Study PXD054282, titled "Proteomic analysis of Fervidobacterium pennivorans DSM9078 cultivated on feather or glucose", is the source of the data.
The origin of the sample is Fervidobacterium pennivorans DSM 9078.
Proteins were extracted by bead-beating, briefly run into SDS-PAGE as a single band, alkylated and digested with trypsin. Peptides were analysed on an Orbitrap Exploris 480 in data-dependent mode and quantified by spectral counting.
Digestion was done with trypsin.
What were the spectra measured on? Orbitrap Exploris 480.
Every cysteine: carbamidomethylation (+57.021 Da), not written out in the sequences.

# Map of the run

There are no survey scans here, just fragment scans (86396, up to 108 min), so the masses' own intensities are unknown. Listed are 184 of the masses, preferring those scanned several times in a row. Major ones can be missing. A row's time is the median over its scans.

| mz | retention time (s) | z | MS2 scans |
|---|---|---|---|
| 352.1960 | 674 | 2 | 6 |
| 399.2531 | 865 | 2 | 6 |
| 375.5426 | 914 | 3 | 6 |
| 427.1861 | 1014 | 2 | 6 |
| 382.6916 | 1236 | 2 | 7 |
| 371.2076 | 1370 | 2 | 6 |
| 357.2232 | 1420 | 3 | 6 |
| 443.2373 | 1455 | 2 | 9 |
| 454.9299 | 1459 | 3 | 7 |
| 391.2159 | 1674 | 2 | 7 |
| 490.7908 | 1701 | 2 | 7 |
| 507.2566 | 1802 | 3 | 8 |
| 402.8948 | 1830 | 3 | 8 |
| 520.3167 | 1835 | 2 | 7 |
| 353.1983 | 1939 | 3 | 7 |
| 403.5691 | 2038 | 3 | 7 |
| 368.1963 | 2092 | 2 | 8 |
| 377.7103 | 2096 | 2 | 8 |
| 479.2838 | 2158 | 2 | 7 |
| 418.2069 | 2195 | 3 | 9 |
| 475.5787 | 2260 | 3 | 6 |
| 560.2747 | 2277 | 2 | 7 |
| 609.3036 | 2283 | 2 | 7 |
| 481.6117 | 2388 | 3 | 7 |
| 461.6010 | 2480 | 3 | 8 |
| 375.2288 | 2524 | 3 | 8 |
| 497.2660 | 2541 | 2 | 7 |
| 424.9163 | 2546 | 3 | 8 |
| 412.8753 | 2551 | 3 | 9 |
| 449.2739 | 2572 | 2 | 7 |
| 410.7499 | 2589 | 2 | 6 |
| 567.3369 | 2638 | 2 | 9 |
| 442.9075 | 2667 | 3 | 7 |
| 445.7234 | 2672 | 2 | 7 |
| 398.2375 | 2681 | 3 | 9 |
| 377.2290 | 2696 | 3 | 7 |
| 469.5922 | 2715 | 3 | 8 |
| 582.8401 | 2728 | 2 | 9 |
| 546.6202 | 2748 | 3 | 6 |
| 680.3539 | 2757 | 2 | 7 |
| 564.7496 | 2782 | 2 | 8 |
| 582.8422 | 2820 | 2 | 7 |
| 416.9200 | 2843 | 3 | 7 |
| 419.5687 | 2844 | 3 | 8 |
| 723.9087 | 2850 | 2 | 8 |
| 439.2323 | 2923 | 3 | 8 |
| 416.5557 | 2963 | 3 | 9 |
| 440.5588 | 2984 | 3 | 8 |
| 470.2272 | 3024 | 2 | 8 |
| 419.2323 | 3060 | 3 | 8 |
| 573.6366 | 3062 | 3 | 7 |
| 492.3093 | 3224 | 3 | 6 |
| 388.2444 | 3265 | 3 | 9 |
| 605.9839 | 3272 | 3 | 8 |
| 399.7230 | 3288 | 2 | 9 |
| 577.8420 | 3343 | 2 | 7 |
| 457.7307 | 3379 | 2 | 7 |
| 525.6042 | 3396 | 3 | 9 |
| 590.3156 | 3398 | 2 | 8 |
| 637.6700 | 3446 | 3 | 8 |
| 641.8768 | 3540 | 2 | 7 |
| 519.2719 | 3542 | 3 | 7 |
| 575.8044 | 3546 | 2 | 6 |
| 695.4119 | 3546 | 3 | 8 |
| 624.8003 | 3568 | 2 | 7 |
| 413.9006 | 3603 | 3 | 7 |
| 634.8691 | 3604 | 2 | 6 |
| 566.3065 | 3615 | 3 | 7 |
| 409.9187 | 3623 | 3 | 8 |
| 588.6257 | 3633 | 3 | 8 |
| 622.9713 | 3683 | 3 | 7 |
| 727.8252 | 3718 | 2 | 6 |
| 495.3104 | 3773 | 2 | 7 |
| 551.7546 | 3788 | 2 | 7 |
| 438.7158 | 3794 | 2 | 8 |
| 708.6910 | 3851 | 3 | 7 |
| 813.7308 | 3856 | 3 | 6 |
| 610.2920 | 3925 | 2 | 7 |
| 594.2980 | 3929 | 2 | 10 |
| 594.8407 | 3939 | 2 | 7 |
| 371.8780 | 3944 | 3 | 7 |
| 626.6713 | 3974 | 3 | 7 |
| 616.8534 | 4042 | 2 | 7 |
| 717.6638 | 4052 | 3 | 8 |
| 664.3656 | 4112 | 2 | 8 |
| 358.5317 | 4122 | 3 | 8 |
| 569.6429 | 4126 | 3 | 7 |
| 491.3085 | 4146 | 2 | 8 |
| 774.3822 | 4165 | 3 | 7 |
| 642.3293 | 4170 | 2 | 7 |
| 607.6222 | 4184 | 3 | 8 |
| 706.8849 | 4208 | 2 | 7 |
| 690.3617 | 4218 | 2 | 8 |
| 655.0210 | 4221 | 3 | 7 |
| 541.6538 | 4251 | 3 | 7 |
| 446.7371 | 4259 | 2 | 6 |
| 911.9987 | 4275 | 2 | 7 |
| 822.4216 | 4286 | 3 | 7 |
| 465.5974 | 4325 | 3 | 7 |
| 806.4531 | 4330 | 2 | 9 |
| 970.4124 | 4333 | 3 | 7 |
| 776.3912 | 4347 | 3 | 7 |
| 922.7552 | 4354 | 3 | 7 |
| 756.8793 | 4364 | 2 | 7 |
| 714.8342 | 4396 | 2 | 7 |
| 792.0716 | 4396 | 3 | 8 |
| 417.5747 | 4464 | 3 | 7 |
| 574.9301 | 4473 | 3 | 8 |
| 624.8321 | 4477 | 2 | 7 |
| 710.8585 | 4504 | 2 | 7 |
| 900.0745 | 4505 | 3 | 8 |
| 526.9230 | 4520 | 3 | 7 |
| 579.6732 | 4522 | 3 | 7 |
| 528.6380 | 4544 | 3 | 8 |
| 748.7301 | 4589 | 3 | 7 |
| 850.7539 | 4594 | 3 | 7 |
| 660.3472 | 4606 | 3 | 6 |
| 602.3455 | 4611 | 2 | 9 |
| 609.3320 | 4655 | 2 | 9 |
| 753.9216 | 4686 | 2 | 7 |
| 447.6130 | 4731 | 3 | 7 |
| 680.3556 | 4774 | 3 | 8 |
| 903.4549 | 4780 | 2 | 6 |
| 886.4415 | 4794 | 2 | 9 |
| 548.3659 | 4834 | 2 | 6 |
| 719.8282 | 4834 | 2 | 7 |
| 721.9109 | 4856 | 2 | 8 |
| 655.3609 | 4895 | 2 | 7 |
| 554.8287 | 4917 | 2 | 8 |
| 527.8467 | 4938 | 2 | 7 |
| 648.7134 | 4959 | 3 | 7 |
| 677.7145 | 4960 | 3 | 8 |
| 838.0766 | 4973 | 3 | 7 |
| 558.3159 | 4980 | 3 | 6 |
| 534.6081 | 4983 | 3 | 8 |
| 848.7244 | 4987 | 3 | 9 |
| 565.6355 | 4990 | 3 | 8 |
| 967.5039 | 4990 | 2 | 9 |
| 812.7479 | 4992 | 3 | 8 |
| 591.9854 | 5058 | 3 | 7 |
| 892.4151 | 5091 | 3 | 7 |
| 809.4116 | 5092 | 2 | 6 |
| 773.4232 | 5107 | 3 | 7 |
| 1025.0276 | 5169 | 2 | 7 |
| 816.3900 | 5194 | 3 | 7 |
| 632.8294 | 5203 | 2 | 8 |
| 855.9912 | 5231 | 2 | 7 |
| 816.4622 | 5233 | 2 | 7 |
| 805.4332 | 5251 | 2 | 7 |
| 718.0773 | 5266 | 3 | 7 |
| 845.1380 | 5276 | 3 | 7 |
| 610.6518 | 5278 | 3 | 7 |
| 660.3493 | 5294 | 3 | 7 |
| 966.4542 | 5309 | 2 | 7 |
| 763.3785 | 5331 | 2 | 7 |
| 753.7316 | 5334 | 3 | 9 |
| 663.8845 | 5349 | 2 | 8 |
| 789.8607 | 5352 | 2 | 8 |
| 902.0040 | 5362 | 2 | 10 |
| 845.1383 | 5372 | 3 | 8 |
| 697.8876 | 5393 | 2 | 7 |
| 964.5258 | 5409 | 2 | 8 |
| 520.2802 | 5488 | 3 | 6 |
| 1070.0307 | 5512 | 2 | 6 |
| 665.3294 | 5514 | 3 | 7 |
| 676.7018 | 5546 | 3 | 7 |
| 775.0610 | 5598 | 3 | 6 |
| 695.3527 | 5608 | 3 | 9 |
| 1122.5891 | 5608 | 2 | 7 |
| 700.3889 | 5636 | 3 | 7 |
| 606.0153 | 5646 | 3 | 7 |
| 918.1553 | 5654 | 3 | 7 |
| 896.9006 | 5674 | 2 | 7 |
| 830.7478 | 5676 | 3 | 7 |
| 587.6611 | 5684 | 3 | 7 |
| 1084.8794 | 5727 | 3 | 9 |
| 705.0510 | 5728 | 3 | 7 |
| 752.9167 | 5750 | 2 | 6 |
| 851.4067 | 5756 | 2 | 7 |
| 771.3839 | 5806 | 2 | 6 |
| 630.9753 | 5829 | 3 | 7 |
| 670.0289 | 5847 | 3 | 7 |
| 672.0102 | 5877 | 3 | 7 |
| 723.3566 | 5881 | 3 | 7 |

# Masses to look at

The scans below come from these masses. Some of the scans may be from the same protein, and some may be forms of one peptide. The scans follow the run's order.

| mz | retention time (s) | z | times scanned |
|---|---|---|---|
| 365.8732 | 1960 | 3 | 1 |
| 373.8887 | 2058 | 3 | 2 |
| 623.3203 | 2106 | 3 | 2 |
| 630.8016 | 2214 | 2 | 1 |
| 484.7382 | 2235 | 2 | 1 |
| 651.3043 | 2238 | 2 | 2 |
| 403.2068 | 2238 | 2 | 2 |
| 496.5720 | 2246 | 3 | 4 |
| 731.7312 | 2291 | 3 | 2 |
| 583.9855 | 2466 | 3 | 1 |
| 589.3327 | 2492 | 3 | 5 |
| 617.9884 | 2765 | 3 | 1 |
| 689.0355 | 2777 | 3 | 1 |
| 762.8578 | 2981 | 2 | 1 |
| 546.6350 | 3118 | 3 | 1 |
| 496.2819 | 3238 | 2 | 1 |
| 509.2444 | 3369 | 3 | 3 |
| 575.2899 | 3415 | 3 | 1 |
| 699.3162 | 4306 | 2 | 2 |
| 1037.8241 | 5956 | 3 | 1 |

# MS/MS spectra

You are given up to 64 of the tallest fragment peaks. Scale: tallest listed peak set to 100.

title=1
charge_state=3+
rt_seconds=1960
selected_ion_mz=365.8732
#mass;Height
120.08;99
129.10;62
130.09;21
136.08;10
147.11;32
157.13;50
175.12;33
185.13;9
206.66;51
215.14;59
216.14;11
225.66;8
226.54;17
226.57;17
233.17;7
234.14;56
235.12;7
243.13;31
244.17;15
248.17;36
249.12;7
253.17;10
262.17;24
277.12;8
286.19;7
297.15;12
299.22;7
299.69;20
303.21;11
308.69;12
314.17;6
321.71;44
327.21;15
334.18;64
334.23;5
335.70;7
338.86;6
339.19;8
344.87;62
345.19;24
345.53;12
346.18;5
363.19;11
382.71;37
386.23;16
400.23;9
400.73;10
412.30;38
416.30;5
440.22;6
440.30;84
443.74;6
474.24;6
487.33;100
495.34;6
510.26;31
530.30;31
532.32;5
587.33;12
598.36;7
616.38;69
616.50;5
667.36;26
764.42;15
Annotation:
- y1 +R, 175.12
- y4 +NQL, 530.30
- y5 +H, 667.36
- y5^2, 334.18
- y6 +P, 764.42
- y6^2, 382.71
- b2 +AL, 185.13
- a2, 157.13
- F immonium, 120.08
Match: ALFPHNQLR
Chance of being right: 0.99
Competing matches: -
Source protein: DUF1015 domain-containing protein (Ferpe_0324, H9UAC2)

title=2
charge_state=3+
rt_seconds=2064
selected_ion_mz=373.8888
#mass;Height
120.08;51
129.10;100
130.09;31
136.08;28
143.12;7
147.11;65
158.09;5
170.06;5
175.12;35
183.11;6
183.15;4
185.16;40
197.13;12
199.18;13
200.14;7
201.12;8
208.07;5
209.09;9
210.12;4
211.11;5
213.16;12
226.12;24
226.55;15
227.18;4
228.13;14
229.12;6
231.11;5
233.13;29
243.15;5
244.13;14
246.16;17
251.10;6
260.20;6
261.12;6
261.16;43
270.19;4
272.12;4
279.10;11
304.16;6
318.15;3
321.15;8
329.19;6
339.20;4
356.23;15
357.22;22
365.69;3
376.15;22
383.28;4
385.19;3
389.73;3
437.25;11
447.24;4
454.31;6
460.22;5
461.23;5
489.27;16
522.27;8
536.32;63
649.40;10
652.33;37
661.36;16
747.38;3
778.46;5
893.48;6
Annotation:
- y1 +K, 147.11
- y6, 778.46
- y6^2, 389.73
- y7 +D, 893.48
- y7^2, 447.24
- b2 +IL, 227.18
- y1-18, 129.10
- y1-17, 130.09
- a2, 199.18
- Y immonium, 136.08
Match: ILDYNRVVK
Chance of being right: 0.90
Competing matches: -
Source protein: DUF1015 domain-containing protein (Ferpe_0324, H9UAC2)

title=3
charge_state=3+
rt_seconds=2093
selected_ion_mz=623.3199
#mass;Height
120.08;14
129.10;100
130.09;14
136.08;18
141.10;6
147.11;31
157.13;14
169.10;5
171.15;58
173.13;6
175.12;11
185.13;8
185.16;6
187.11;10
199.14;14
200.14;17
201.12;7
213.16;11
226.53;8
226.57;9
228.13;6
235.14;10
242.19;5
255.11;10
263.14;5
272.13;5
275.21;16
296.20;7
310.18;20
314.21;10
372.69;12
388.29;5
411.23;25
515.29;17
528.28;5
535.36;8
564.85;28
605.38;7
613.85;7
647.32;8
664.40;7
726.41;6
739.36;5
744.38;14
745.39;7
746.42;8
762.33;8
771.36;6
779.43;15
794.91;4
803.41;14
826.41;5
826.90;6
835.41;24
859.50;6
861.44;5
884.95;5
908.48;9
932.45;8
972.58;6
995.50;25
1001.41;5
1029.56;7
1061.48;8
Annotation:
- y1 +K, 147.11
- y2 +K, 275.21
- y3 +L, 388.29
- y4 +F, 535.36
- y5 +E, 664.40
- y6 +D, 779.43
- y7 +E, 908.48
- y8 +S, 995.50
- y13^2, 771.36
- y14^2 +K, 835.41
- y15^2 +V, 884.95
- b2 +VV, 199.14
- b7, 726.41
- y1-18, 129.10
- y1-17, 130.09
- y13-64^2, 739.36
- y14-64^2, 803.41
- y14-18^2, 826.41
- y14-17^2, 826.90
- a2, 171.15
- F immonium, 120.08
Match: VVKDLNGM[+15.9949]SEDEFLKK
Chance of being right: 0.99
Competing matches: -
Source protein: DUF1015 domain-containing protein (Ferpe_0324, H9UAC2)

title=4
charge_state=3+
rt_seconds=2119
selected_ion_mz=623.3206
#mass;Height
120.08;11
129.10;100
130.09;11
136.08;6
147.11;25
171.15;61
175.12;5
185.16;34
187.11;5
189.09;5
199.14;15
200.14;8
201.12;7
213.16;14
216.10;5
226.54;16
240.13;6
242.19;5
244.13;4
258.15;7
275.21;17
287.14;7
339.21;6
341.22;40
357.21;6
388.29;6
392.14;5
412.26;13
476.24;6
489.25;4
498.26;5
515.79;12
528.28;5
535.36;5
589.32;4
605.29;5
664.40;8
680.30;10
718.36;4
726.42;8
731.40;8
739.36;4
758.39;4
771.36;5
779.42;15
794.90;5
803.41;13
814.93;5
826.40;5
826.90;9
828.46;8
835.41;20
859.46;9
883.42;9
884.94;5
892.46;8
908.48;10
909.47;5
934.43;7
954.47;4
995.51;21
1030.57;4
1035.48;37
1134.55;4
Same precursor as scan 3 and at about the same time. The peaks in common include that scan's y2, y3, y4, y5, y8, y13^2, y14^2 and y15^2.
Annotation:
- y1 +K, 147.11
- y2 +K, 275.21
- y3 +L, 388.29
- y4 +F, 535.36
- y5 +E, 664.40
- y8 +SED, 995.51
- y8^2, 498.26
- y13^2, 771.36
- y14^2 +K, 835.41
- y15^2 +V, 884.94
- b2 +VV, 199.14
- b7, 726.42
- y1-18, 129.10
- y1-17, 130.09
- y8-18^2, 489.25
- y13-64^2, 739.36
- y14-64^2, 803.41
- y14-18^2, 826.40
- y14-17^2, 826.90
- a2, 171.15
- KDL internal, 357.21
- DEF internal, 392.14
- F immonium, 120.08
Match: VVKDLNGM[+15.9949]SEDEFLKK
Chance of being right: 0.99
Competing matches: -
Source protein: DUF1015 domain-containing protein (Ferpe_0324, H9UAC2)

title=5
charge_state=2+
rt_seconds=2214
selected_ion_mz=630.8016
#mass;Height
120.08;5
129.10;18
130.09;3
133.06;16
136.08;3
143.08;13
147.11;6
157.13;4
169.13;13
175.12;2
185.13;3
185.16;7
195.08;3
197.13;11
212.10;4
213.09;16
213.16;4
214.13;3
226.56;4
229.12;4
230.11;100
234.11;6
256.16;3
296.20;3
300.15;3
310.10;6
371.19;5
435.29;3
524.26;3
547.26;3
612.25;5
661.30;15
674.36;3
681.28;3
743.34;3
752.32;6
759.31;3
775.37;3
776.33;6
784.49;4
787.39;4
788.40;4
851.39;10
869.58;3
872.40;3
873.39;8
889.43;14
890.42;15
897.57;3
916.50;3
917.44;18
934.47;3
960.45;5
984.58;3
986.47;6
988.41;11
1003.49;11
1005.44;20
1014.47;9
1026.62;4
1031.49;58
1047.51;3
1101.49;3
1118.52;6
Annotation:
- y1 +N, 133.06
- y2 +P, 230.11
- y6, 743.34
- y7 +F, 890.42
- y8 +D, 1005.44
- y9 +I, 1118.52
- b2 +AA, 143.08
- b3 +I, 256.16
- b4 +D, 371.19
- b6 +FR, 674.36
- b7 +N, 788.40
- b8 +E, 917.44
- b9 +N, 1031.49
- y2-18, 212.10
- y2-17, 213.09
- y7-18, 872.40
- y7-17, 873.39
- y8-17, 988.41
- y9-17, 1101.49
- b9-17, 1014.47
- a9, 1003.49
- AI-28 internal, 157.13
- AI internal, 185.13
- ID internal, 229.12
- AID internal, 300.15
- FRNE internal, 547.26
- F immonium, 120.08
Match: AAIDFRNENPN
Chance of being right: 0.99
Competing matches: -
Source protein: DUF1015 domain-containing protein (Ferpe_0324, H9UAC2)

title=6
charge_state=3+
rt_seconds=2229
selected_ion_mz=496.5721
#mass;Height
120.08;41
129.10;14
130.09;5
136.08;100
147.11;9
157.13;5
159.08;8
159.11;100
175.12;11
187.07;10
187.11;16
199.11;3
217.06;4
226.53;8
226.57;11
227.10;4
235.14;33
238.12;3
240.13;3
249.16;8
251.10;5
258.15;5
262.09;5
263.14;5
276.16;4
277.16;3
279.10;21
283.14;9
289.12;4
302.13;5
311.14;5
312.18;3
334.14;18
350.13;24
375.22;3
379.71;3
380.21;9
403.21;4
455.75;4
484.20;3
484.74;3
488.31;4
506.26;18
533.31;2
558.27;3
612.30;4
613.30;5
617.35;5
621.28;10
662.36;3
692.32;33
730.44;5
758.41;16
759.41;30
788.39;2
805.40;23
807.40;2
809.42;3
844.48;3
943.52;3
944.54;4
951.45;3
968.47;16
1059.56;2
Annotation:
- y1 +R, 175.12
- y2 +H, 312.18
- y4 +GH, 506.26
- y5 +D, 621.28
- y6 +A, 692.32
- y7 +I, 805.40
- y7^2, 403.21
- y8 +Y, 968.47
- y8^2, 484.74
- y9^2 +F, 558.27
- b2 +SV, 187.11
- b3 +D, 302.13
- a2, 159.11
- DA-28 internal, 159.08
- DA internal, 187.07
- YI-28 internal, 249.16
- YI internal, 277.16
- FY-28 internal, 283.14
- FY internal, 311.14
- DAF internal, 334.14
- F immonium, 120.08
- Y immonium, 136.08
Match: SVDAFYIADGHHR
Chance of being right: 0.99
Competing matches: -
Source protein: DUF1015 domain-containing protein (Ferpe_0324, H9UAC2)

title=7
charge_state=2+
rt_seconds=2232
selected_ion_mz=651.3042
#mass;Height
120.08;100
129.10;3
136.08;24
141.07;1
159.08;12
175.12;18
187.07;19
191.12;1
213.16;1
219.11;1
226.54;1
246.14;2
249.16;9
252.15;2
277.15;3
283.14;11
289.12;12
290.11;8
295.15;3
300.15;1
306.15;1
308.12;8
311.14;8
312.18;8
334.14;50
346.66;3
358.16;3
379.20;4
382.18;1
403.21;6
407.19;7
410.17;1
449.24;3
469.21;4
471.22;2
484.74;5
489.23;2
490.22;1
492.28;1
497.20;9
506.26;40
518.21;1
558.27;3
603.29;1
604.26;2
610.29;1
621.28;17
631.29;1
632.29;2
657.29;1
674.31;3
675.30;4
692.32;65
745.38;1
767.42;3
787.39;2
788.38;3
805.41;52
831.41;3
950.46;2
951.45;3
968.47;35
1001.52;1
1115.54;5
Against scan 6, the neutral mass is about 186.10 Da lighter. Recurring here: scan 6's y4, y5, y6, y7, y7^2, y8, y8^2 and y9^2.
Annotation:
- y1 +R, 175.12
- y2 +H, 312.18
- y3 +H, 449.24
- y4 +G, 506.26
- y5 +D, 621.28
- y6 +A, 692.32
- y6^2, 346.66
- y7 +I, 805.41
- y7^2, 403.21
- y8 +Y, 968.47
- y8^2, 484.74
- y9 +F, 1115.54
- y9^2, 558.27
- b2 +DA, 187.07
- b3 +F, 334.14
- b4 +Y, 497.20
- b5 +I, 610.29
- y2-17, 295.15
- y4-17, 489.23
- y5-17, 604.26
- y6-18, 674.31
- y6-17, 675.30
- y7-18, 787.39
- y7-17, 788.38
- y8-18, 950.46
- y8-17, 951.45
- a2, 159.08
- a3, 306.15
- a4, 469.21
- AF-28 internal, 191.12
- AF internal, 219.11
- YI-28 internal, 249.16
- YI internal, 277.15
- FY-28 internal, 283.14
- IAD internal, 300.15
- FY internal, 311.14
- AFY internal, 382.18
- F immonium, 120.08
- Y immonium, 136.08
Match: DAFYIADGHHR
Chance of being right: 0.99
Competing matches: -
Source protein: DUF1015 domain-containing protein (Ferpe_0324, H9UAC2)

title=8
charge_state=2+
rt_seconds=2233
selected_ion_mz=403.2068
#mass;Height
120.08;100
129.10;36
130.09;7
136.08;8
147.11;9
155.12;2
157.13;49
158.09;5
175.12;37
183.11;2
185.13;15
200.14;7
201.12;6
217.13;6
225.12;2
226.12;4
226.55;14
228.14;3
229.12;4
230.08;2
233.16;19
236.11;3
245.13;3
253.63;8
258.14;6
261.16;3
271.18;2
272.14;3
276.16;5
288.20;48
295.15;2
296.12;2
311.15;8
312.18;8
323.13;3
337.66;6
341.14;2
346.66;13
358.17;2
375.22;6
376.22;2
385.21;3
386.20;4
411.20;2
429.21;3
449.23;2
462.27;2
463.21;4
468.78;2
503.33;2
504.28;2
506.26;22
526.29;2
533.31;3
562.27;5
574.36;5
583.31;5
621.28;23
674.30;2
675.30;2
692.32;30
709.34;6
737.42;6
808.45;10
Compared with scan 7, the neutral mass is about 496.19 Da lighter. The peaks in common include scan 7's y1, y2, y3, y4, y5, y6 and y6^2.
Annotation:
- y1 +R, 175.12
- y2 +H, 312.18
- y3 +H, 449.23
- y4 +G, 506.26
- y4^2, 253.63
- y5 +D, 621.28
- y5^2, 311.15
- y6 +A, 692.32
- y6^2, 346.66
- b2 +IA, 185.13
- y1-17, 158.09
- y2-17, 295.15
- y6-18, 674.30
- y6-18^2, 337.66
- a2, 157.13
Match: IADGHHR
Chance of being right: 0.99
Competing matches: -
Source protein: DUF1015 domain-containing protein (Ferpe_0324, H9UAC2)

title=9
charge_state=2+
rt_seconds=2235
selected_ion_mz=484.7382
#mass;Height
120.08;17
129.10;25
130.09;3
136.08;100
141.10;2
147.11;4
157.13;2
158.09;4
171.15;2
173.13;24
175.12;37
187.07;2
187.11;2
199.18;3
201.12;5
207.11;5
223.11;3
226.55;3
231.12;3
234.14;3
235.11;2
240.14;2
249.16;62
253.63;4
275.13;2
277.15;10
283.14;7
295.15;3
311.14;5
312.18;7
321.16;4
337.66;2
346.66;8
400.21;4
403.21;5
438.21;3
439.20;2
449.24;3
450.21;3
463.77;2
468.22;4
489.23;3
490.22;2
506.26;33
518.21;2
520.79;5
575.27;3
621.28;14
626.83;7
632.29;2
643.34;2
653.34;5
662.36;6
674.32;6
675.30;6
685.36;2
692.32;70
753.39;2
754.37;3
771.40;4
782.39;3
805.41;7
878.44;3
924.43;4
Relative to scan 8, the neutral mass is about 163.06 Da heavier. Shared peaks include scan 8's y1, y2, y3, y4, y4^2, y5, y6 and y6^2.
Annotation:
- y1 +R, 175.12
- y2 +H, 312.18
- y3 +H, 449.24
- y4 +G, 506.26
- y4^2, 253.63
- y5 +D, 621.28
- y6 +A, 692.32
- y6^2, 346.66
- y7 +I, 805.41
- y7^2, 403.21
- b2 +YI, 277.15
- y1-17, 158.09
- y2-17, 295.15
- y4-17, 489.23
- y6-18, 674.32
- y6-17, 675.30
- y6-18^2, 337.66
- a2, 249.16
- AD internal, 187.07
- HH internal, 275.13
- Y immonium, 136.08
Match: YIADGHHR
Chance of being right: 0.99
Competing matches: -
Source protein: DUF1015 domain-containing protein (Ferpe_0324, H9UAC2)

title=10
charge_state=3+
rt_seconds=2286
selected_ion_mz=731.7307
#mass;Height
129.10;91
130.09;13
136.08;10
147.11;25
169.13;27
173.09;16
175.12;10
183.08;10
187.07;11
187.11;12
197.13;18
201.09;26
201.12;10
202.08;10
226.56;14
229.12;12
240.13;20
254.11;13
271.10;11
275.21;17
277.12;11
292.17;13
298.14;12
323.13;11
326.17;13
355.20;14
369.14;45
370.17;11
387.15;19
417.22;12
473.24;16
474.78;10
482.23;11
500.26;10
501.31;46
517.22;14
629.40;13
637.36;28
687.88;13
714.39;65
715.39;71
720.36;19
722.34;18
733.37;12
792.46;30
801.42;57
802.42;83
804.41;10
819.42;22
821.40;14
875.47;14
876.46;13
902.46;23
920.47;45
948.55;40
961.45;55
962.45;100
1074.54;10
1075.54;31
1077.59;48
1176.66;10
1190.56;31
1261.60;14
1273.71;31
Annotation:
- y1 +K, 147.11
- y2 +K, 275.21
- y4 +PE, 501.31
- y5 +K, 629.40
- y6 +Y, 792.46
- y8 +GV, 948.55
- y8^2, 474.78
- y9 +E, 1077.59
- y10 +V, 1176.66
- y11 +P, 1273.71
- y11^2, 637.36
- y12^2 +T, 687.88
- y15^2 +FEV, 875.47
- b2 +VS, 187.11
- b6, 720.36
- b7 +V, 819.42
- b8 +T, 920.47
- y1-18, 129.10
- y1-17, 130.09
- b3-18, 298.14
- b7-18, 801.42
- b8-18, 902.46
- b9-18^2, 500.26
- PVE internal, 326.17
- KPE internal, 355.20
- Y immonium, 136.08
Match: VSEKFEVTPVEGVYKPEKK
Chance of being right: 0.99
Competing matches: -
Source protein: DUF1015 domain-containing protein (Ferpe_0324, H9UAC2)

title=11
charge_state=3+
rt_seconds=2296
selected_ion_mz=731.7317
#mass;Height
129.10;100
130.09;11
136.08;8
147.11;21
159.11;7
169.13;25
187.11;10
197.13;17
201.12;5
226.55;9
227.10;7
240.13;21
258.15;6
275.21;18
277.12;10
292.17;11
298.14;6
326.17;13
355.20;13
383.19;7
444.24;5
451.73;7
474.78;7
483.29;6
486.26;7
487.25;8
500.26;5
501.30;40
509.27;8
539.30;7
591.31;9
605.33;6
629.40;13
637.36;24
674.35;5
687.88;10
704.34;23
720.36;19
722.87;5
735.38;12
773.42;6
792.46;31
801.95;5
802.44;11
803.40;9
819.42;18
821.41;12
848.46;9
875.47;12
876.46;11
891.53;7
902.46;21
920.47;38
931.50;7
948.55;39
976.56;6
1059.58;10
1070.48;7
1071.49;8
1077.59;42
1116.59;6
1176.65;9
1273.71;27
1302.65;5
The same precursor as scan 10 and at about the same time. Recurring here: that scan's y8, y8^2, y9, y10, y11, y11^2, y12^2 and y15^2.
Annotation:
- y1 +K, 147.11
- y2 +K, 275.21
- y4 +PE, 501.30
- y5 +K, 629.40
- y6 +Y, 792.46
- y7 +V, 891.53
- y8 +G, 948.55
- y8^2, 474.78
- y9 +E, 1077.59
- y9^2, 539.30
- y10 +V, 1176.65
- y11 +P, 1273.71
- y11^2, 637.36
- y12^2 +T, 687.88
- y14^2 +EV, 801.95
- y15^2 +F, 875.47
- b2 +VS, 187.11
- b4 +EK, 444.24
- b5 +F, 591.31
- b6 +E, 720.36
- b7 +V, 819.42
- b8 +T, 920.47
- b9^2 +P, 509.27
- b10 +V, 1116.59
- b12 +EG, 1302.65
- y1-18, 129.10
- y1-17, 130.09
- y4-18, 483.29
- y9-18, 1059.58
- b3-18, 298.14
- b8-18, 902.46
- b8-18^2, 451.73
- b9-18^2, 500.26
- a2, 159.11
- PV-28 internal, 169.13
- PV internal, 197.13
- VT internal, 201.12
- PE internal, 227.10
- EK-18 internal, 240.13
- EK internal, 258.15
- FE internal, 277.12
- YK internal, 292.17
- PVE internal, 326.17
- KPE internal, 355.20
- PVEG internal, 383.19
- Y immonium, 136.08
Match: VSEKFEVTPVEGVYKPEKK
Chance of being right: 0.99
Competing matches: -
Source protein: DUF1015 domain-containing protein (Ferpe_0324, H9UAC2)

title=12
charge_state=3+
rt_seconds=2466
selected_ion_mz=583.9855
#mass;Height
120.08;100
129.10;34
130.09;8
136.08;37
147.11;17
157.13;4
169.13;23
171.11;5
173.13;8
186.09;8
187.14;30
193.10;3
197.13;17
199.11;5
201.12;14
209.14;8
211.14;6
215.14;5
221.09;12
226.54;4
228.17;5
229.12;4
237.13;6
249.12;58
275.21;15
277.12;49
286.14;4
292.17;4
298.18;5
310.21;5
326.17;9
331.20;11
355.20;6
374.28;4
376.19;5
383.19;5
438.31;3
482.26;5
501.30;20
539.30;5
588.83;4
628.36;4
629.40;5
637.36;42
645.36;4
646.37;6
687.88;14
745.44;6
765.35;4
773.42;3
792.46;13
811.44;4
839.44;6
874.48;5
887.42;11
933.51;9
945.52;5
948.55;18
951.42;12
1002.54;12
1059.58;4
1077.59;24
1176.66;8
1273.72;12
Relative to scan 10, this peptide measures about 443.24 Da lighter. Shared peaks include that scan's y5, y6, y8, y9, y10, y11, y11^2 and y12^2. Shifted by that mass: that scan's b6 to 277.12 (b2 here), b7 to 376.19 (b3 here).
Annotation:
- y1 +K, 147.11
- y2 +K, 275.21
- y4 +PE, 501.30
- y5 +K, 629.40
- y6 +Y, 792.46
- y8 +GV, 948.55
- y9 +E, 1077.59
- y9^2, 539.30
- y10 +V, 1176.66
- y10^2, 588.83
- y11 +P, 1273.72
- y11^2, 637.36
- y12^2 +T, 687.88
- b2 +FE, 277.12
- b3 +V, 376.19
- y1-18, 129.10
- y1-17, 130.09
- y9-18, 1059.58
- y11-18^2, 628.36
- a2, 249.12
- PV-28 internal, 169.13
- TP-28 internal, 171.11
- VT-28 internal, 173.13
- PV internal, 197.13
- TP internal, 199.11
- VT internal, 201.12
- EV internal, 229.12
- VEG internal, 286.14
- YK internal, 292.17
- VTP internal, 298.18
- PVE internal, 326.17
- KPE internal, 355.20
- PVEG internal, 383.19
- PVEGV internal, 482.26
- F immonium, 120.08
- Y immonium, 136.08
Match: FEVTPVEGVYKPEKK
Chance of being right: 0.99
Competing matches: -
Source protein: DUF1015 domain-containing protein (Ferpe_0324, H9UAC2)

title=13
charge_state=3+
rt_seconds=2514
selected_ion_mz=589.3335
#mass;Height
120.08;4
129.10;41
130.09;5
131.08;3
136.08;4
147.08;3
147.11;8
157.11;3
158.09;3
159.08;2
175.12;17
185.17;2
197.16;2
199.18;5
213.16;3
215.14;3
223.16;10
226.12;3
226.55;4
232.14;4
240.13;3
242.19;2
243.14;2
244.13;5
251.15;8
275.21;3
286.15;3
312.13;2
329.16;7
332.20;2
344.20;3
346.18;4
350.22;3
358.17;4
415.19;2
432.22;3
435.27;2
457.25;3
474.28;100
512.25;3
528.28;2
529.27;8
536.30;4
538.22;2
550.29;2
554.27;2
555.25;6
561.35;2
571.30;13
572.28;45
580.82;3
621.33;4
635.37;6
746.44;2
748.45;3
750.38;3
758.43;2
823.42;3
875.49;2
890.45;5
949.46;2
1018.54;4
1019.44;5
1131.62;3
Annotation:
- y1 +K, 147.11
- y2 +K, 275.21
- y7, 890.45
- y8 +K, 1018.54
- y9 +L, 1131.62
- y12^2 +VWV, 758.43
- b2 +HI, 251.15
- b3 +V, 350.22
- b4 +W, 536.30
- b5 +V, 635.37
- b6 +L, 748.45
- y1-18, 129.10
- y1-17, 130.09
- b3-18, 332.20
- a2, 223.16
Match: HIVWVLKDEEEIKK
Chance of being right: 0.99
Competing matches: -
Source protein: DUF1015 domain-containing protein (Ferpe_0324, H9UAC2)

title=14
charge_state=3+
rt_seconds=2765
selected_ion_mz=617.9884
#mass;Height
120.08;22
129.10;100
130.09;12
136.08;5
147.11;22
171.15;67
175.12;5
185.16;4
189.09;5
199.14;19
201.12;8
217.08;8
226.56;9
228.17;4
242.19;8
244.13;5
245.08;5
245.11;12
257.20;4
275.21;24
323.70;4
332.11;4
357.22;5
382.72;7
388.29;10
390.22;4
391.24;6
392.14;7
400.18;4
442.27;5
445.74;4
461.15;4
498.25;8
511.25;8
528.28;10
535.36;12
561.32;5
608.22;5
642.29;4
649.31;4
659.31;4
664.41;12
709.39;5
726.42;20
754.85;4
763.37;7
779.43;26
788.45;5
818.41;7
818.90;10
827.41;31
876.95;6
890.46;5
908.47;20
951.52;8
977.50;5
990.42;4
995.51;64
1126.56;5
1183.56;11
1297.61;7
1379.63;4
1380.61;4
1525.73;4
Compared with scan 3, this peptide measures about 15.99 Da lighter. The peaks in common include that scan's y1, y2, y3, y4, y5, y6, y7 and y8. Moved by the same mass, divided by the ion's charge: scan 3's y13^2 to 763.37, y14^2 to 827.41, y15^2 to 876.95.
Annotation:
- y1 +K, 147.11
- y2 +K, 275.21
- y3 +L, 388.29
- y4 +F, 535.36
- y5 +E, 664.41
- y6 +D, 779.43
- y6^2, 390.22
- y7 +E, 908.47
- y8 +S, 995.51
- y8^2, 498.25
- y9 +M, 1126.56
- y10 +G, 1183.56
- y11 +N, 1297.61
- y11^2, 649.31
- y13 +DL, 1525.73
- y13^2, 763.37
- y14^2 +K, 827.41
- y15^2 +V, 876.95
- b2 +VV, 199.14
- b4 +KD, 442.27
- b7 +LNG, 726.42
- b12^2, 659.31
- y1-18, 129.10
- y1-17, 130.09
- y2-18, 257.20
- y5-18^2, 323.70
- y7-18, 890.46
- y7-18^2, 445.74
- y8-18, 977.50
- y13-17^2, 754.85
- y14-18^2, 818.41
- y14-17^2, 818.90
- b7-17, 709.39
- a2, 171.15
- SE-28 internal, 189.09
- SE internal, 217.08
- VK internal, 228.17
- LK internal, 242.19
- KD internal, 244.13
- ED internal, 245.08
- SED internal, 332.11
- KDL internal, 357.22
- DEF internal, 392.14
- DLNG internal, 400.18
- SEDE internal, 461.15
- F immonium, 120.08
Match: VVKDLNGMSEDEFLKK
Chance of being right: 0.99
Competing matches: -
Source protein: DUF1015 domain-containing protein (Ferpe_0324, H9UAC2)

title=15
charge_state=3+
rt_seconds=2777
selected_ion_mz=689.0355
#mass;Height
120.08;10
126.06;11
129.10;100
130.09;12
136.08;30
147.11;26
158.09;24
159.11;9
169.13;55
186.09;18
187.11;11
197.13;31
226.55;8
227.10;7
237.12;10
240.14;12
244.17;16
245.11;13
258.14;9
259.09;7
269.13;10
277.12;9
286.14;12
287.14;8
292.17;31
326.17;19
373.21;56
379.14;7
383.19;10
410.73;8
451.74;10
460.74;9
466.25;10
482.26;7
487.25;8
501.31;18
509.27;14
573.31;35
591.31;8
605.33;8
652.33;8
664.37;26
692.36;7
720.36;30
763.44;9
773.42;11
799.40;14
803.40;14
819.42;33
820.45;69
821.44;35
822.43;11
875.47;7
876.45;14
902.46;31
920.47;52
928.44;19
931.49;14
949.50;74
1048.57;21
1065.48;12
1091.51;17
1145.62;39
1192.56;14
Against scan 10, this peptide measures about 128.09 Da lighter. The peaks in common include scan 10's b2, b6, b7, b8 and y1. Moved by the same mass, divided by the ion's charge: that scan's y5 to 501.31 (y4 here), y6 to 664.37 (y5 here), y8 to 820.45 (y7 here), y8^2 to 410.73 (y7^2 here), y9 to 949.50 (y8 here).
Annotation:
- y1 +K, 147.11
- y3 +PE, 373.21
- y4 +K, 501.31
- y5 +Y, 664.37
- y6 +V, 763.44
- y7 +G, 820.45
- y7^2, 410.73
- y8 +E, 949.50
- y9 +V, 1048.57
- y10 +P, 1145.62
- y10^2, 573.31
- b2 +VS, 187.11
- b5 +EKF, 591.31
- b6 +E, 720.36
- b7 +V, 819.42
- b8 +T, 920.47
- b8^2, 460.74
- b9^2 +P, 509.27
- y1-18, 129.10
- y1-17, 130.09
- y2-18, 258.14
- y8-18, 931.49
- y8-18^2, 466.25
- b8-18, 902.46
- b8-18^2, 451.74
- b13-18^2, 692.36
- a2, 159.11
- PV-28 internal, 169.13
- PV internal, 197.13
- PE internal, 227.10
- FE internal, 277.12
- VEG internal, 286.14
- YK internal, 292.17
- PVE internal, 326.17
- PVEG internal, 383.19
- PVEGV internal, 482.26
- F immonium, 120.08
- Y immonium, 136.08
Match: VSEKFEVTPVEGVYKPEK
Chance of being right: 0.99
Competing matches: -
Source protein: DUF1015 domain-containing protein (Ferpe_0324, H9UAC2)

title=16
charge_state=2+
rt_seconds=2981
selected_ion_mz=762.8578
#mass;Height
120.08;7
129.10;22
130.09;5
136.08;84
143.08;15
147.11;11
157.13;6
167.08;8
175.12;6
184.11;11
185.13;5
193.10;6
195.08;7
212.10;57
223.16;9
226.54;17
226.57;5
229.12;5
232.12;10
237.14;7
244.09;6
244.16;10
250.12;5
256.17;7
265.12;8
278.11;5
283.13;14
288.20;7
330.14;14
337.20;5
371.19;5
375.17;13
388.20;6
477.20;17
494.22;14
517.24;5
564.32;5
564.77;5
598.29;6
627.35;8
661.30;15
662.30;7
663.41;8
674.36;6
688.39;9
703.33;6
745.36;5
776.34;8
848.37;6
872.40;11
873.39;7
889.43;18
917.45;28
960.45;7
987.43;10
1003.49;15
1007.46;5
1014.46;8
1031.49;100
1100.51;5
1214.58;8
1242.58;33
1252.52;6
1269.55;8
Against scan 5, this peptide measures about 264.11 Da heavier. The peaks in common include scan 5's b2, b3, b4, b6, b8 and b9. Moved by the same mass: scan 5's y2 to 494.22 (y4 here), y6 to 1007.46 (y8 here), y8 to 1269.55 (y10 here).
Annotation:
- y2 +YT, 283.13
- y4 +PN, 494.22
- y8, 1007.46
- y10 +DF, 1269.55
- b2 +AA, 143.08
- b3 +I, 256.17
- b4 +D, 371.19
- b6 +FR, 674.36
- b8 +NE, 917.45
- b9 +N, 1031.49
- b10^2 +P, 564.77
- b11 +N, 1242.58
- b12^2 +Y, 703.33
- y2-18, 265.12
- y4-17, 477.20
- y10-17, 1252.52
- b9-17, 1014.46
- a9, 1003.49
- AI-28 internal, 157.13
- NP-28 internal, 184.11
- AI internal, 185.13
- NP internal, 212.10
- ID internal, 229.12
- NE internal, 244.09
- NY-28 internal, 250.12
- NY internal, 278.11
- PNY internal, 375.17
- F immonium, 120.08
- Y immonium, 136.08
Match: AAIDFRNENPNYT
Chance of being right: 0.99
Competing matches: -
Source protein: DUF1015 domain-containing protein (Ferpe_0324, H9UAC2)

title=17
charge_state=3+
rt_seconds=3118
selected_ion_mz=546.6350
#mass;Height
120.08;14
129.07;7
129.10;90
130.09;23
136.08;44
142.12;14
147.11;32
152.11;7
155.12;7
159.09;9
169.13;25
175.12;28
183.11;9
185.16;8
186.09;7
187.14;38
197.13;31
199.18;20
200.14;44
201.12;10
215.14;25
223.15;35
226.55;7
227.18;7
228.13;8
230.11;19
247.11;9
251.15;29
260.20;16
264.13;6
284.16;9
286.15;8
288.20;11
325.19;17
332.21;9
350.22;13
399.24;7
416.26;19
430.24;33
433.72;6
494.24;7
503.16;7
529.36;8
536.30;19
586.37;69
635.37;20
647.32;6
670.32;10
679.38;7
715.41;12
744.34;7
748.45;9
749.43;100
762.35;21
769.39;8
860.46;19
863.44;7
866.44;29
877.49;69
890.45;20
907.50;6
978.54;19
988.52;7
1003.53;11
Against scan 13, the neutral mass is about 128.10 Da lighter. Recurring here: that scan's b2, b3, b4, b5, b6 and y1. Shifted by that mass: that scan's y7 to 762.35 (y6 here), y8 to 890.45 (y7 here), y9 to 1003.53 (y8 here).
Annotation:
- y1 +K, 147.11
- y2 +I, 260.20
- y5 +EEE, 647.32
- y6 +D, 762.35
- y7 +K, 890.45
- y8 +L, 1003.53
- b2 +HI, 251.15
- b3 +V, 350.22
- b4 +W, 536.30
- b5 +V, 635.37
- b6 +L, 748.45
- y1-18, 129.10
- y1-17, 130.09
- y6-18, 744.34
- b3-18, 332.21
- a2, 223.15
- IVW internal, 399.24
- W immonium, 159.09
Match: HIVWVLKDEEEIK
Chance of being right: 0.99
Competing matches: -
Source protein: DUF1015 domain-containing protein (Ferpe_0324, H9UAC2)
Another precursor seems to contribute: LTQYGLQLR, 2+, precursor 546.31. Ions: y1 175.12, b2 215.14, y2 288.20, y3 416.26, y5 586.37, y6 749.43, y7 877.49, y8 978.54

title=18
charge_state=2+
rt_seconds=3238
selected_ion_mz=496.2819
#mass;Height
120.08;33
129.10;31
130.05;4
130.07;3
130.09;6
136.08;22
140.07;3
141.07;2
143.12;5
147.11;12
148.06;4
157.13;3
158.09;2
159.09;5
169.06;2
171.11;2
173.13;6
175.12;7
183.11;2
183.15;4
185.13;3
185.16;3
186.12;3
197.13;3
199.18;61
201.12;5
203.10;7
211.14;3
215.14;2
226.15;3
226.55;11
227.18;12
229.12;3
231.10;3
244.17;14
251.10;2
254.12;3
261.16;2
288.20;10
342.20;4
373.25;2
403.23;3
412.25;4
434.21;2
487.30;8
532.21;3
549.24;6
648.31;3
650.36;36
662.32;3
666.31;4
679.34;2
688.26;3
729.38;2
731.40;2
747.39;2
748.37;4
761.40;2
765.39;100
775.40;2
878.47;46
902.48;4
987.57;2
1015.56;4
Relative to scan 2, the neutral mass is about 128.10 Da lighter. Shared peaks include that scan's b2. Shifted by that mass: that scan's y6 to 650.36 (y5 here), y7 to 765.39 (y6 here).
Annotation:
- y3 +RVV, 373.25
- y4 +N, 487.30
- y5 +Y, 650.36
- y6 +D, 765.39
- y7 +L, 878.47
- b2 +IL, 227.18
- b3 +D, 342.20
- b6 +YNR, 775.40
- y6-18, 747.39
- y6-17, 748.37
- a2, 199.18
- LD-28 internal, 201.12
- LD internal, 229.12
- YNR internal, 434.21
- DYNR internal, 549.24
- Y immonium, 136.08
Match: ILDYNRVV
Chance of being right: 0.99
Competing matches: -
Source protein: DUF1015 domain-containing protein (Ferpe_0324, H9UAC2)

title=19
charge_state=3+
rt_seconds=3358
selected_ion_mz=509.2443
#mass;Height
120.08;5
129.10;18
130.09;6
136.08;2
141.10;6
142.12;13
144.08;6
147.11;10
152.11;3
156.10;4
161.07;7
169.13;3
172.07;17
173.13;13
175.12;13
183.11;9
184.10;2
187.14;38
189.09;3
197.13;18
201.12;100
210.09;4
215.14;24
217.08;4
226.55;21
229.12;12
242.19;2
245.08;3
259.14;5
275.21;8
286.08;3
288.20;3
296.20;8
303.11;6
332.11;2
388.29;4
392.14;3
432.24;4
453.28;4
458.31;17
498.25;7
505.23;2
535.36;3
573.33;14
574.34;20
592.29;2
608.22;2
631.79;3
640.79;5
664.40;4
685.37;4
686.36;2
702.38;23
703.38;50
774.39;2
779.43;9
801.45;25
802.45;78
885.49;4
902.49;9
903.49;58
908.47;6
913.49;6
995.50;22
Compared with scan 14, the neutral mass is about 326.23 Da lighter. The peaks in common include that scan's y2, y3, y4, y5, y6, y7, y8 and y8^2.
Annotation:
- y1 +K, 147.11
- y2 +K, 275.21
- y3 +L, 388.29
- y4 +F, 535.36
- y5 +E, 664.40
- y6 +D, 779.43
- y7 +E, 908.47
- y8 +S, 995.50
- y8^2, 498.25
- y10^2 +GM, 592.29
- b2 +DL, 229.12
- y1-18, 129.10
- y1-17, 130.09
- y11-17^2, 640.79
- a2, 201.12
- NGM internal, 303.11
- SED internal, 332.11
- DEF internal, 392.14
- DEFL internal, 505.23
- F immonium, 120.08
Match: DLNGMSEDEFLKK
Chance of being right: 0.99
Competing matches: -
Source protein: DUF1015 domain-containing protein (Ferpe_0324, H9UAC2)

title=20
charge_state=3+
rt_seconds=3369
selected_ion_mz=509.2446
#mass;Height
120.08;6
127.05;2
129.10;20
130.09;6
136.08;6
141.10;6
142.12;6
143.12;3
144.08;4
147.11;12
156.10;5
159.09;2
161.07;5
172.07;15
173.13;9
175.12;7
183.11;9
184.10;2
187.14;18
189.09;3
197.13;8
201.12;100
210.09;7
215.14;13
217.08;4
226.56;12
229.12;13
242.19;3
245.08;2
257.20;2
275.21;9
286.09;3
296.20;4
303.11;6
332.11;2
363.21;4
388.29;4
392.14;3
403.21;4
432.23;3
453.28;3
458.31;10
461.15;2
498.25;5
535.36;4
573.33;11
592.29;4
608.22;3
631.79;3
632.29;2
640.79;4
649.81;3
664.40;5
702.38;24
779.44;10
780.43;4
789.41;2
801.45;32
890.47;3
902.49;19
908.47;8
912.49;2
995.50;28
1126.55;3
Same precursor as scan 19 and at about the same time. Shared peaks include scan 19's y3, y4, y5, y6, y7, y8, y8^2 and y10^2.
Annotation:
- y1 +K, 147.11
- y2 +K, 275.21
- y3 +L, 388.29
- y4 +F, 535.36
- y5 +E, 664.40
- y6 +D, 779.44
- y7 +E, 908.47
- y8 +S, 995.50
- y8^2, 498.25
- y9 +M, 1126.55
- y10^2 +G, 592.29
- b2 +DL, 229.12
- y1-18, 129.10
- y1-17, 130.09
- y2-18, 257.20
- y7-18, 890.47
- y11-17^2, 640.79
- a2, 201.12
- NG-28 internal, 144.08
- NG internal, 172.07
- SE-28 internal, 189.09
- SE internal, 217.08
- LK internal, 242.19
- ED internal, 245.08
- NGM internal, 303.11
- SED internal, 332.11
- DEF internal, 392.14
- SEDE internal, 461.15
- F immonium, 120.08
Match: DLNGMSEDEFLKK
Chance of being right: 0.99
Competing matches: -
Source protein: DUF1015 domain-containing protein (Ferpe_0324, H9UAC2)

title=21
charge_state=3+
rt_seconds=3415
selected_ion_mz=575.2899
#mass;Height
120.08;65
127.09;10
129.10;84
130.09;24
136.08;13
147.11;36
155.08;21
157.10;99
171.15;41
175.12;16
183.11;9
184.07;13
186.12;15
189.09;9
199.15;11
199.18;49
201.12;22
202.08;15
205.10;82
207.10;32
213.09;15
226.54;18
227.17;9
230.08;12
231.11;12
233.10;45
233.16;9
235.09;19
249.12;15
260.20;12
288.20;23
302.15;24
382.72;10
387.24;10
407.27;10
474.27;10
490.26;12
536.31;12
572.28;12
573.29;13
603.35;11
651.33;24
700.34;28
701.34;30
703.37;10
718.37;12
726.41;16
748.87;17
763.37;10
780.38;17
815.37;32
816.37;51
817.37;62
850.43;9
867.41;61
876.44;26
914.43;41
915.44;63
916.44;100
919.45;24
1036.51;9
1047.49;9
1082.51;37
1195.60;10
Relative to scan 14, this peptide measures about 128.10 Da lighter. Shared peaks include that scan's b2, b7 and y1. Moved by the same mass: that scan's y3 to 260.20 (y2 here), y4 to 407.27 (y3 here), y5 to 536.31 (y4 here), y6 to 651.33 (y5 here), y7 to 780.38 (y6 here).
Annotation:
- y1 +K, 147.11
- y2 +L, 260.20
- y3 +F, 407.27
- y4 +E, 536.31
- y5 +D, 651.33
- y6 +E, 780.38
- y7 +S, 867.41
- y13^2, 763.37
- b2 +VV, 199.15
- b7, 726.41
- y1-18, 129.10
- y1-17, 130.09
- a2, 171.15
- F immonium, 120.08
Match: VVKDLNGMSEDEFLK
Chance of being right: 0.99
Competing matches: -
Source protein: DUF1015 domain-containing protein (Ferpe_0324, H9UAC2)
Another precursor seems to contribute: TMVDQYFSR, 2+, precursor 573.77. Ions: y1 175.12, b2 233.10, y4 572.28, y5 700.34, y6 815.37, y7 914.43

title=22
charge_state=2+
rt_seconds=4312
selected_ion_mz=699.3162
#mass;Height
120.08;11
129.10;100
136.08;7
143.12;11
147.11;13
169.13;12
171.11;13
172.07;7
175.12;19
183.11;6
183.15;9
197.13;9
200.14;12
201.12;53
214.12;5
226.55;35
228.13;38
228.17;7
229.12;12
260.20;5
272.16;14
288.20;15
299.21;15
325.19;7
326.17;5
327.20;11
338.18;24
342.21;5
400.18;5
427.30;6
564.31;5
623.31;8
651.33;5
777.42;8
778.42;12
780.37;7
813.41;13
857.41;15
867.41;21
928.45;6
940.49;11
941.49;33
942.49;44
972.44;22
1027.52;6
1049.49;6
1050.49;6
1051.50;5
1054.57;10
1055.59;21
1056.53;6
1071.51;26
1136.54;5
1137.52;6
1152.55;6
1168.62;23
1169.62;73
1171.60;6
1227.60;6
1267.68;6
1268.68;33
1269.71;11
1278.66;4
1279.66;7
Compared with scan 19, the neutral mass is about 128.09 Da lighter. The peaks in common include scan 19's b2 and y1. Shifted by that mass: that scan's y3 to 260.20 (y2 here), y6 to 651.33 (y5 here), y7 to 780.37 (y6 here), y8 to 867.41 (y7 here).
Annotation:
- y1 +K, 147.11
- y2 +L, 260.20
- y5 +DEF, 651.33
- y6 +E, 780.37
- y7 +S, 867.41
- b2 +DL, 229.12
- b4 +NG, 400.18
- y1-18, 129.10
- a2, 201.12
- F immonium, 120.08
Match: DLNGMSEDEFLK
Chance of being right: 0.90
Competing matches: -
Source protein: DUF1015 domain-containing protein (Ferpe_0324, H9UAC2)

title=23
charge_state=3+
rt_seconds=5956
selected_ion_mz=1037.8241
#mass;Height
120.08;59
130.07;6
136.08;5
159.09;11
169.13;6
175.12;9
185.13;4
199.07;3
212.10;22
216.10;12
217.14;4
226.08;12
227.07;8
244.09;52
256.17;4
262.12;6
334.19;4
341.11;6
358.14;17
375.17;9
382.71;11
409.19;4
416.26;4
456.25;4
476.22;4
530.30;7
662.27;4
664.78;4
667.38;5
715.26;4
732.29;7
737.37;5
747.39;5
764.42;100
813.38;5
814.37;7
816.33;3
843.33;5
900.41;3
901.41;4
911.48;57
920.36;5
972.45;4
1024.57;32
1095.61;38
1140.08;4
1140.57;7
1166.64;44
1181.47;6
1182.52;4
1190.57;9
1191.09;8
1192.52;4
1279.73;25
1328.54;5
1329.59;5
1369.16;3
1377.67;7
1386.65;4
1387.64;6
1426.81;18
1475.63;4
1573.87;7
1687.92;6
Compared with scan 1, the neutral mass is about 2015.85 Da heavier. Shared peaks include scan 1's y1, y4, y5^2, y6 and y6^2.
Annotation:
- y1 +R, 175.12
- y3 +QL, 416.26
- y4 +N, 530.30
- y5^2 +H, 334.19
- y6 +P, 764.42
- y6^2, 382.71
- y7 +F, 911.48
- y7^2, 456.25
- y8 +L, 1024.57
- y9 +A, 1095.61
- y10 +A, 1166.64
- y11 +L, 1279.73
- y12 +F, 1426.81
- y13 +F, 1573.87
- y14 +N, 1687.92
- y19^2, 1140.08
- y23^2, 1377.67
- b2 +NE, 244.09
- b3 +N, 358.14
- b6 +PNY, 732.29
- y6-17, 747.39
- y23-17^2, 1369.16
- b2-18, 226.08
- b2-17, 227.07
- b3-17, 341.11
- b6-17, 715.26
- a2, 216.10
- LA internal, 185.13
- NP internal, 212.10
- LAA internal, 256.17
- FN internal, 262.12
- PNY internal, 375.17
- FNF internal, 409.19
- PNYT internal, 476.22
- PNYTGE internal, 662.27
- F immonium, 120.08
- Y immonium, 136.08
- y19^2 13C, 1140.57
Match: NENPNYTGEEEFNFFLAALFPHNQLR
Chance of being right: 0.99
Competing matches: -
Source protein: DUF1015 domain-containing protein (Ferpe_0324, H9UAC2)

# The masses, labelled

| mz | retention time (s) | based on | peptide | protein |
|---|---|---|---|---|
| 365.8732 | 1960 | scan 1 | ALFPHNQLR | DUF1015 domain-containing protein (H9UAC2) |
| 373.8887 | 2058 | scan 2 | ILDYNRVVK | DUF1015 domain-containing protein (H9UAC2) |
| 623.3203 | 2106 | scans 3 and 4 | VVKDLNGM[+15.9949]SEDEFLKK | DUF1015 domain-containing protein (H9UAC2) |
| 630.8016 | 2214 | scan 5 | AAIDFRNENPN | DUF1015 domain-containing protein (H9UAC2) |
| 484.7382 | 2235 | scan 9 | YIADGHHR | DUF1015 domain-containing protein (H9UAC2) |
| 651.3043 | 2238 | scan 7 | DAFYIADGHHR | DUF1015 domain-containing protein (H9UAC2) |
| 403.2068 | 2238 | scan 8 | IADGHHR | DUF1015 domain-containing protein (H9UAC2) |
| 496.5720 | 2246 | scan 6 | SVDAFYIADGHHR | DUF1015 domain-containing protein (H9UAC2) |
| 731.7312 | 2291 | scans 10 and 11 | VSEKFEVTPVEGVYKPEKK | DUF1015 domain-containing protein (H9UAC2) |
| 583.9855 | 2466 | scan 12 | FEVTPVEGVYKPEKK | DUF1015 domain-containing protein (H9UAC2) |
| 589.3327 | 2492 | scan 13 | HIVWVLKDEEEIKK | DUF1015 domain-containing protein (H9UAC2) |
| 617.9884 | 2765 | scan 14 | VVKDLNGMSEDEFLKK | DUF1015 domain-containing protein (H9UAC2) |
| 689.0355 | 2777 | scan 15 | VSEKFEVTPVEGVYKPEK | DUF1015 domain-containing protein (H9UAC2) |
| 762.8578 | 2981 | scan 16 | AAIDFRNENPNYT | DUF1015 domain-containing protein (H9UAC2) |
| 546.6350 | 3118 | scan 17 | HIVWVLKDEEEIK | DUF1015 domain-containing protein (H9UAC2) |
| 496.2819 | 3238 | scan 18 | ILDYNRVV | DUF1015 domain-containing protein (H9UAC2) |
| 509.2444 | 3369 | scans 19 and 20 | DLNGMSEDEFLKK | DUF1015 domain-containing protein (H9UAC2) |
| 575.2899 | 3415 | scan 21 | VVKDLNGMSEDEFLK | DUF1015 domain-containing protein (H9UAC2) |
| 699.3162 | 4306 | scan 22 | DLNGMSEDEFLK | DUF1015 domain-containing protein (H9UAC2) |
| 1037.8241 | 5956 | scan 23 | NENPNYTGEEEFNFFLAALFPHNQLR | DUF1015 domain-containing protein (H9UAC2) |

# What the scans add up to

- Scans 1, 2, 3, 4, 5, 6, 7, 8, 9, 10, 11, 12, 13, 14, 15, 16, 17, 18, 19, 20, 21, 22 and 23: 19 peptides of DUF1015 domain-containing protein (Ferpe_0324, H9UAC2). These scans cover residues 180-193, 200-212 and 219-291 of its 411 residues.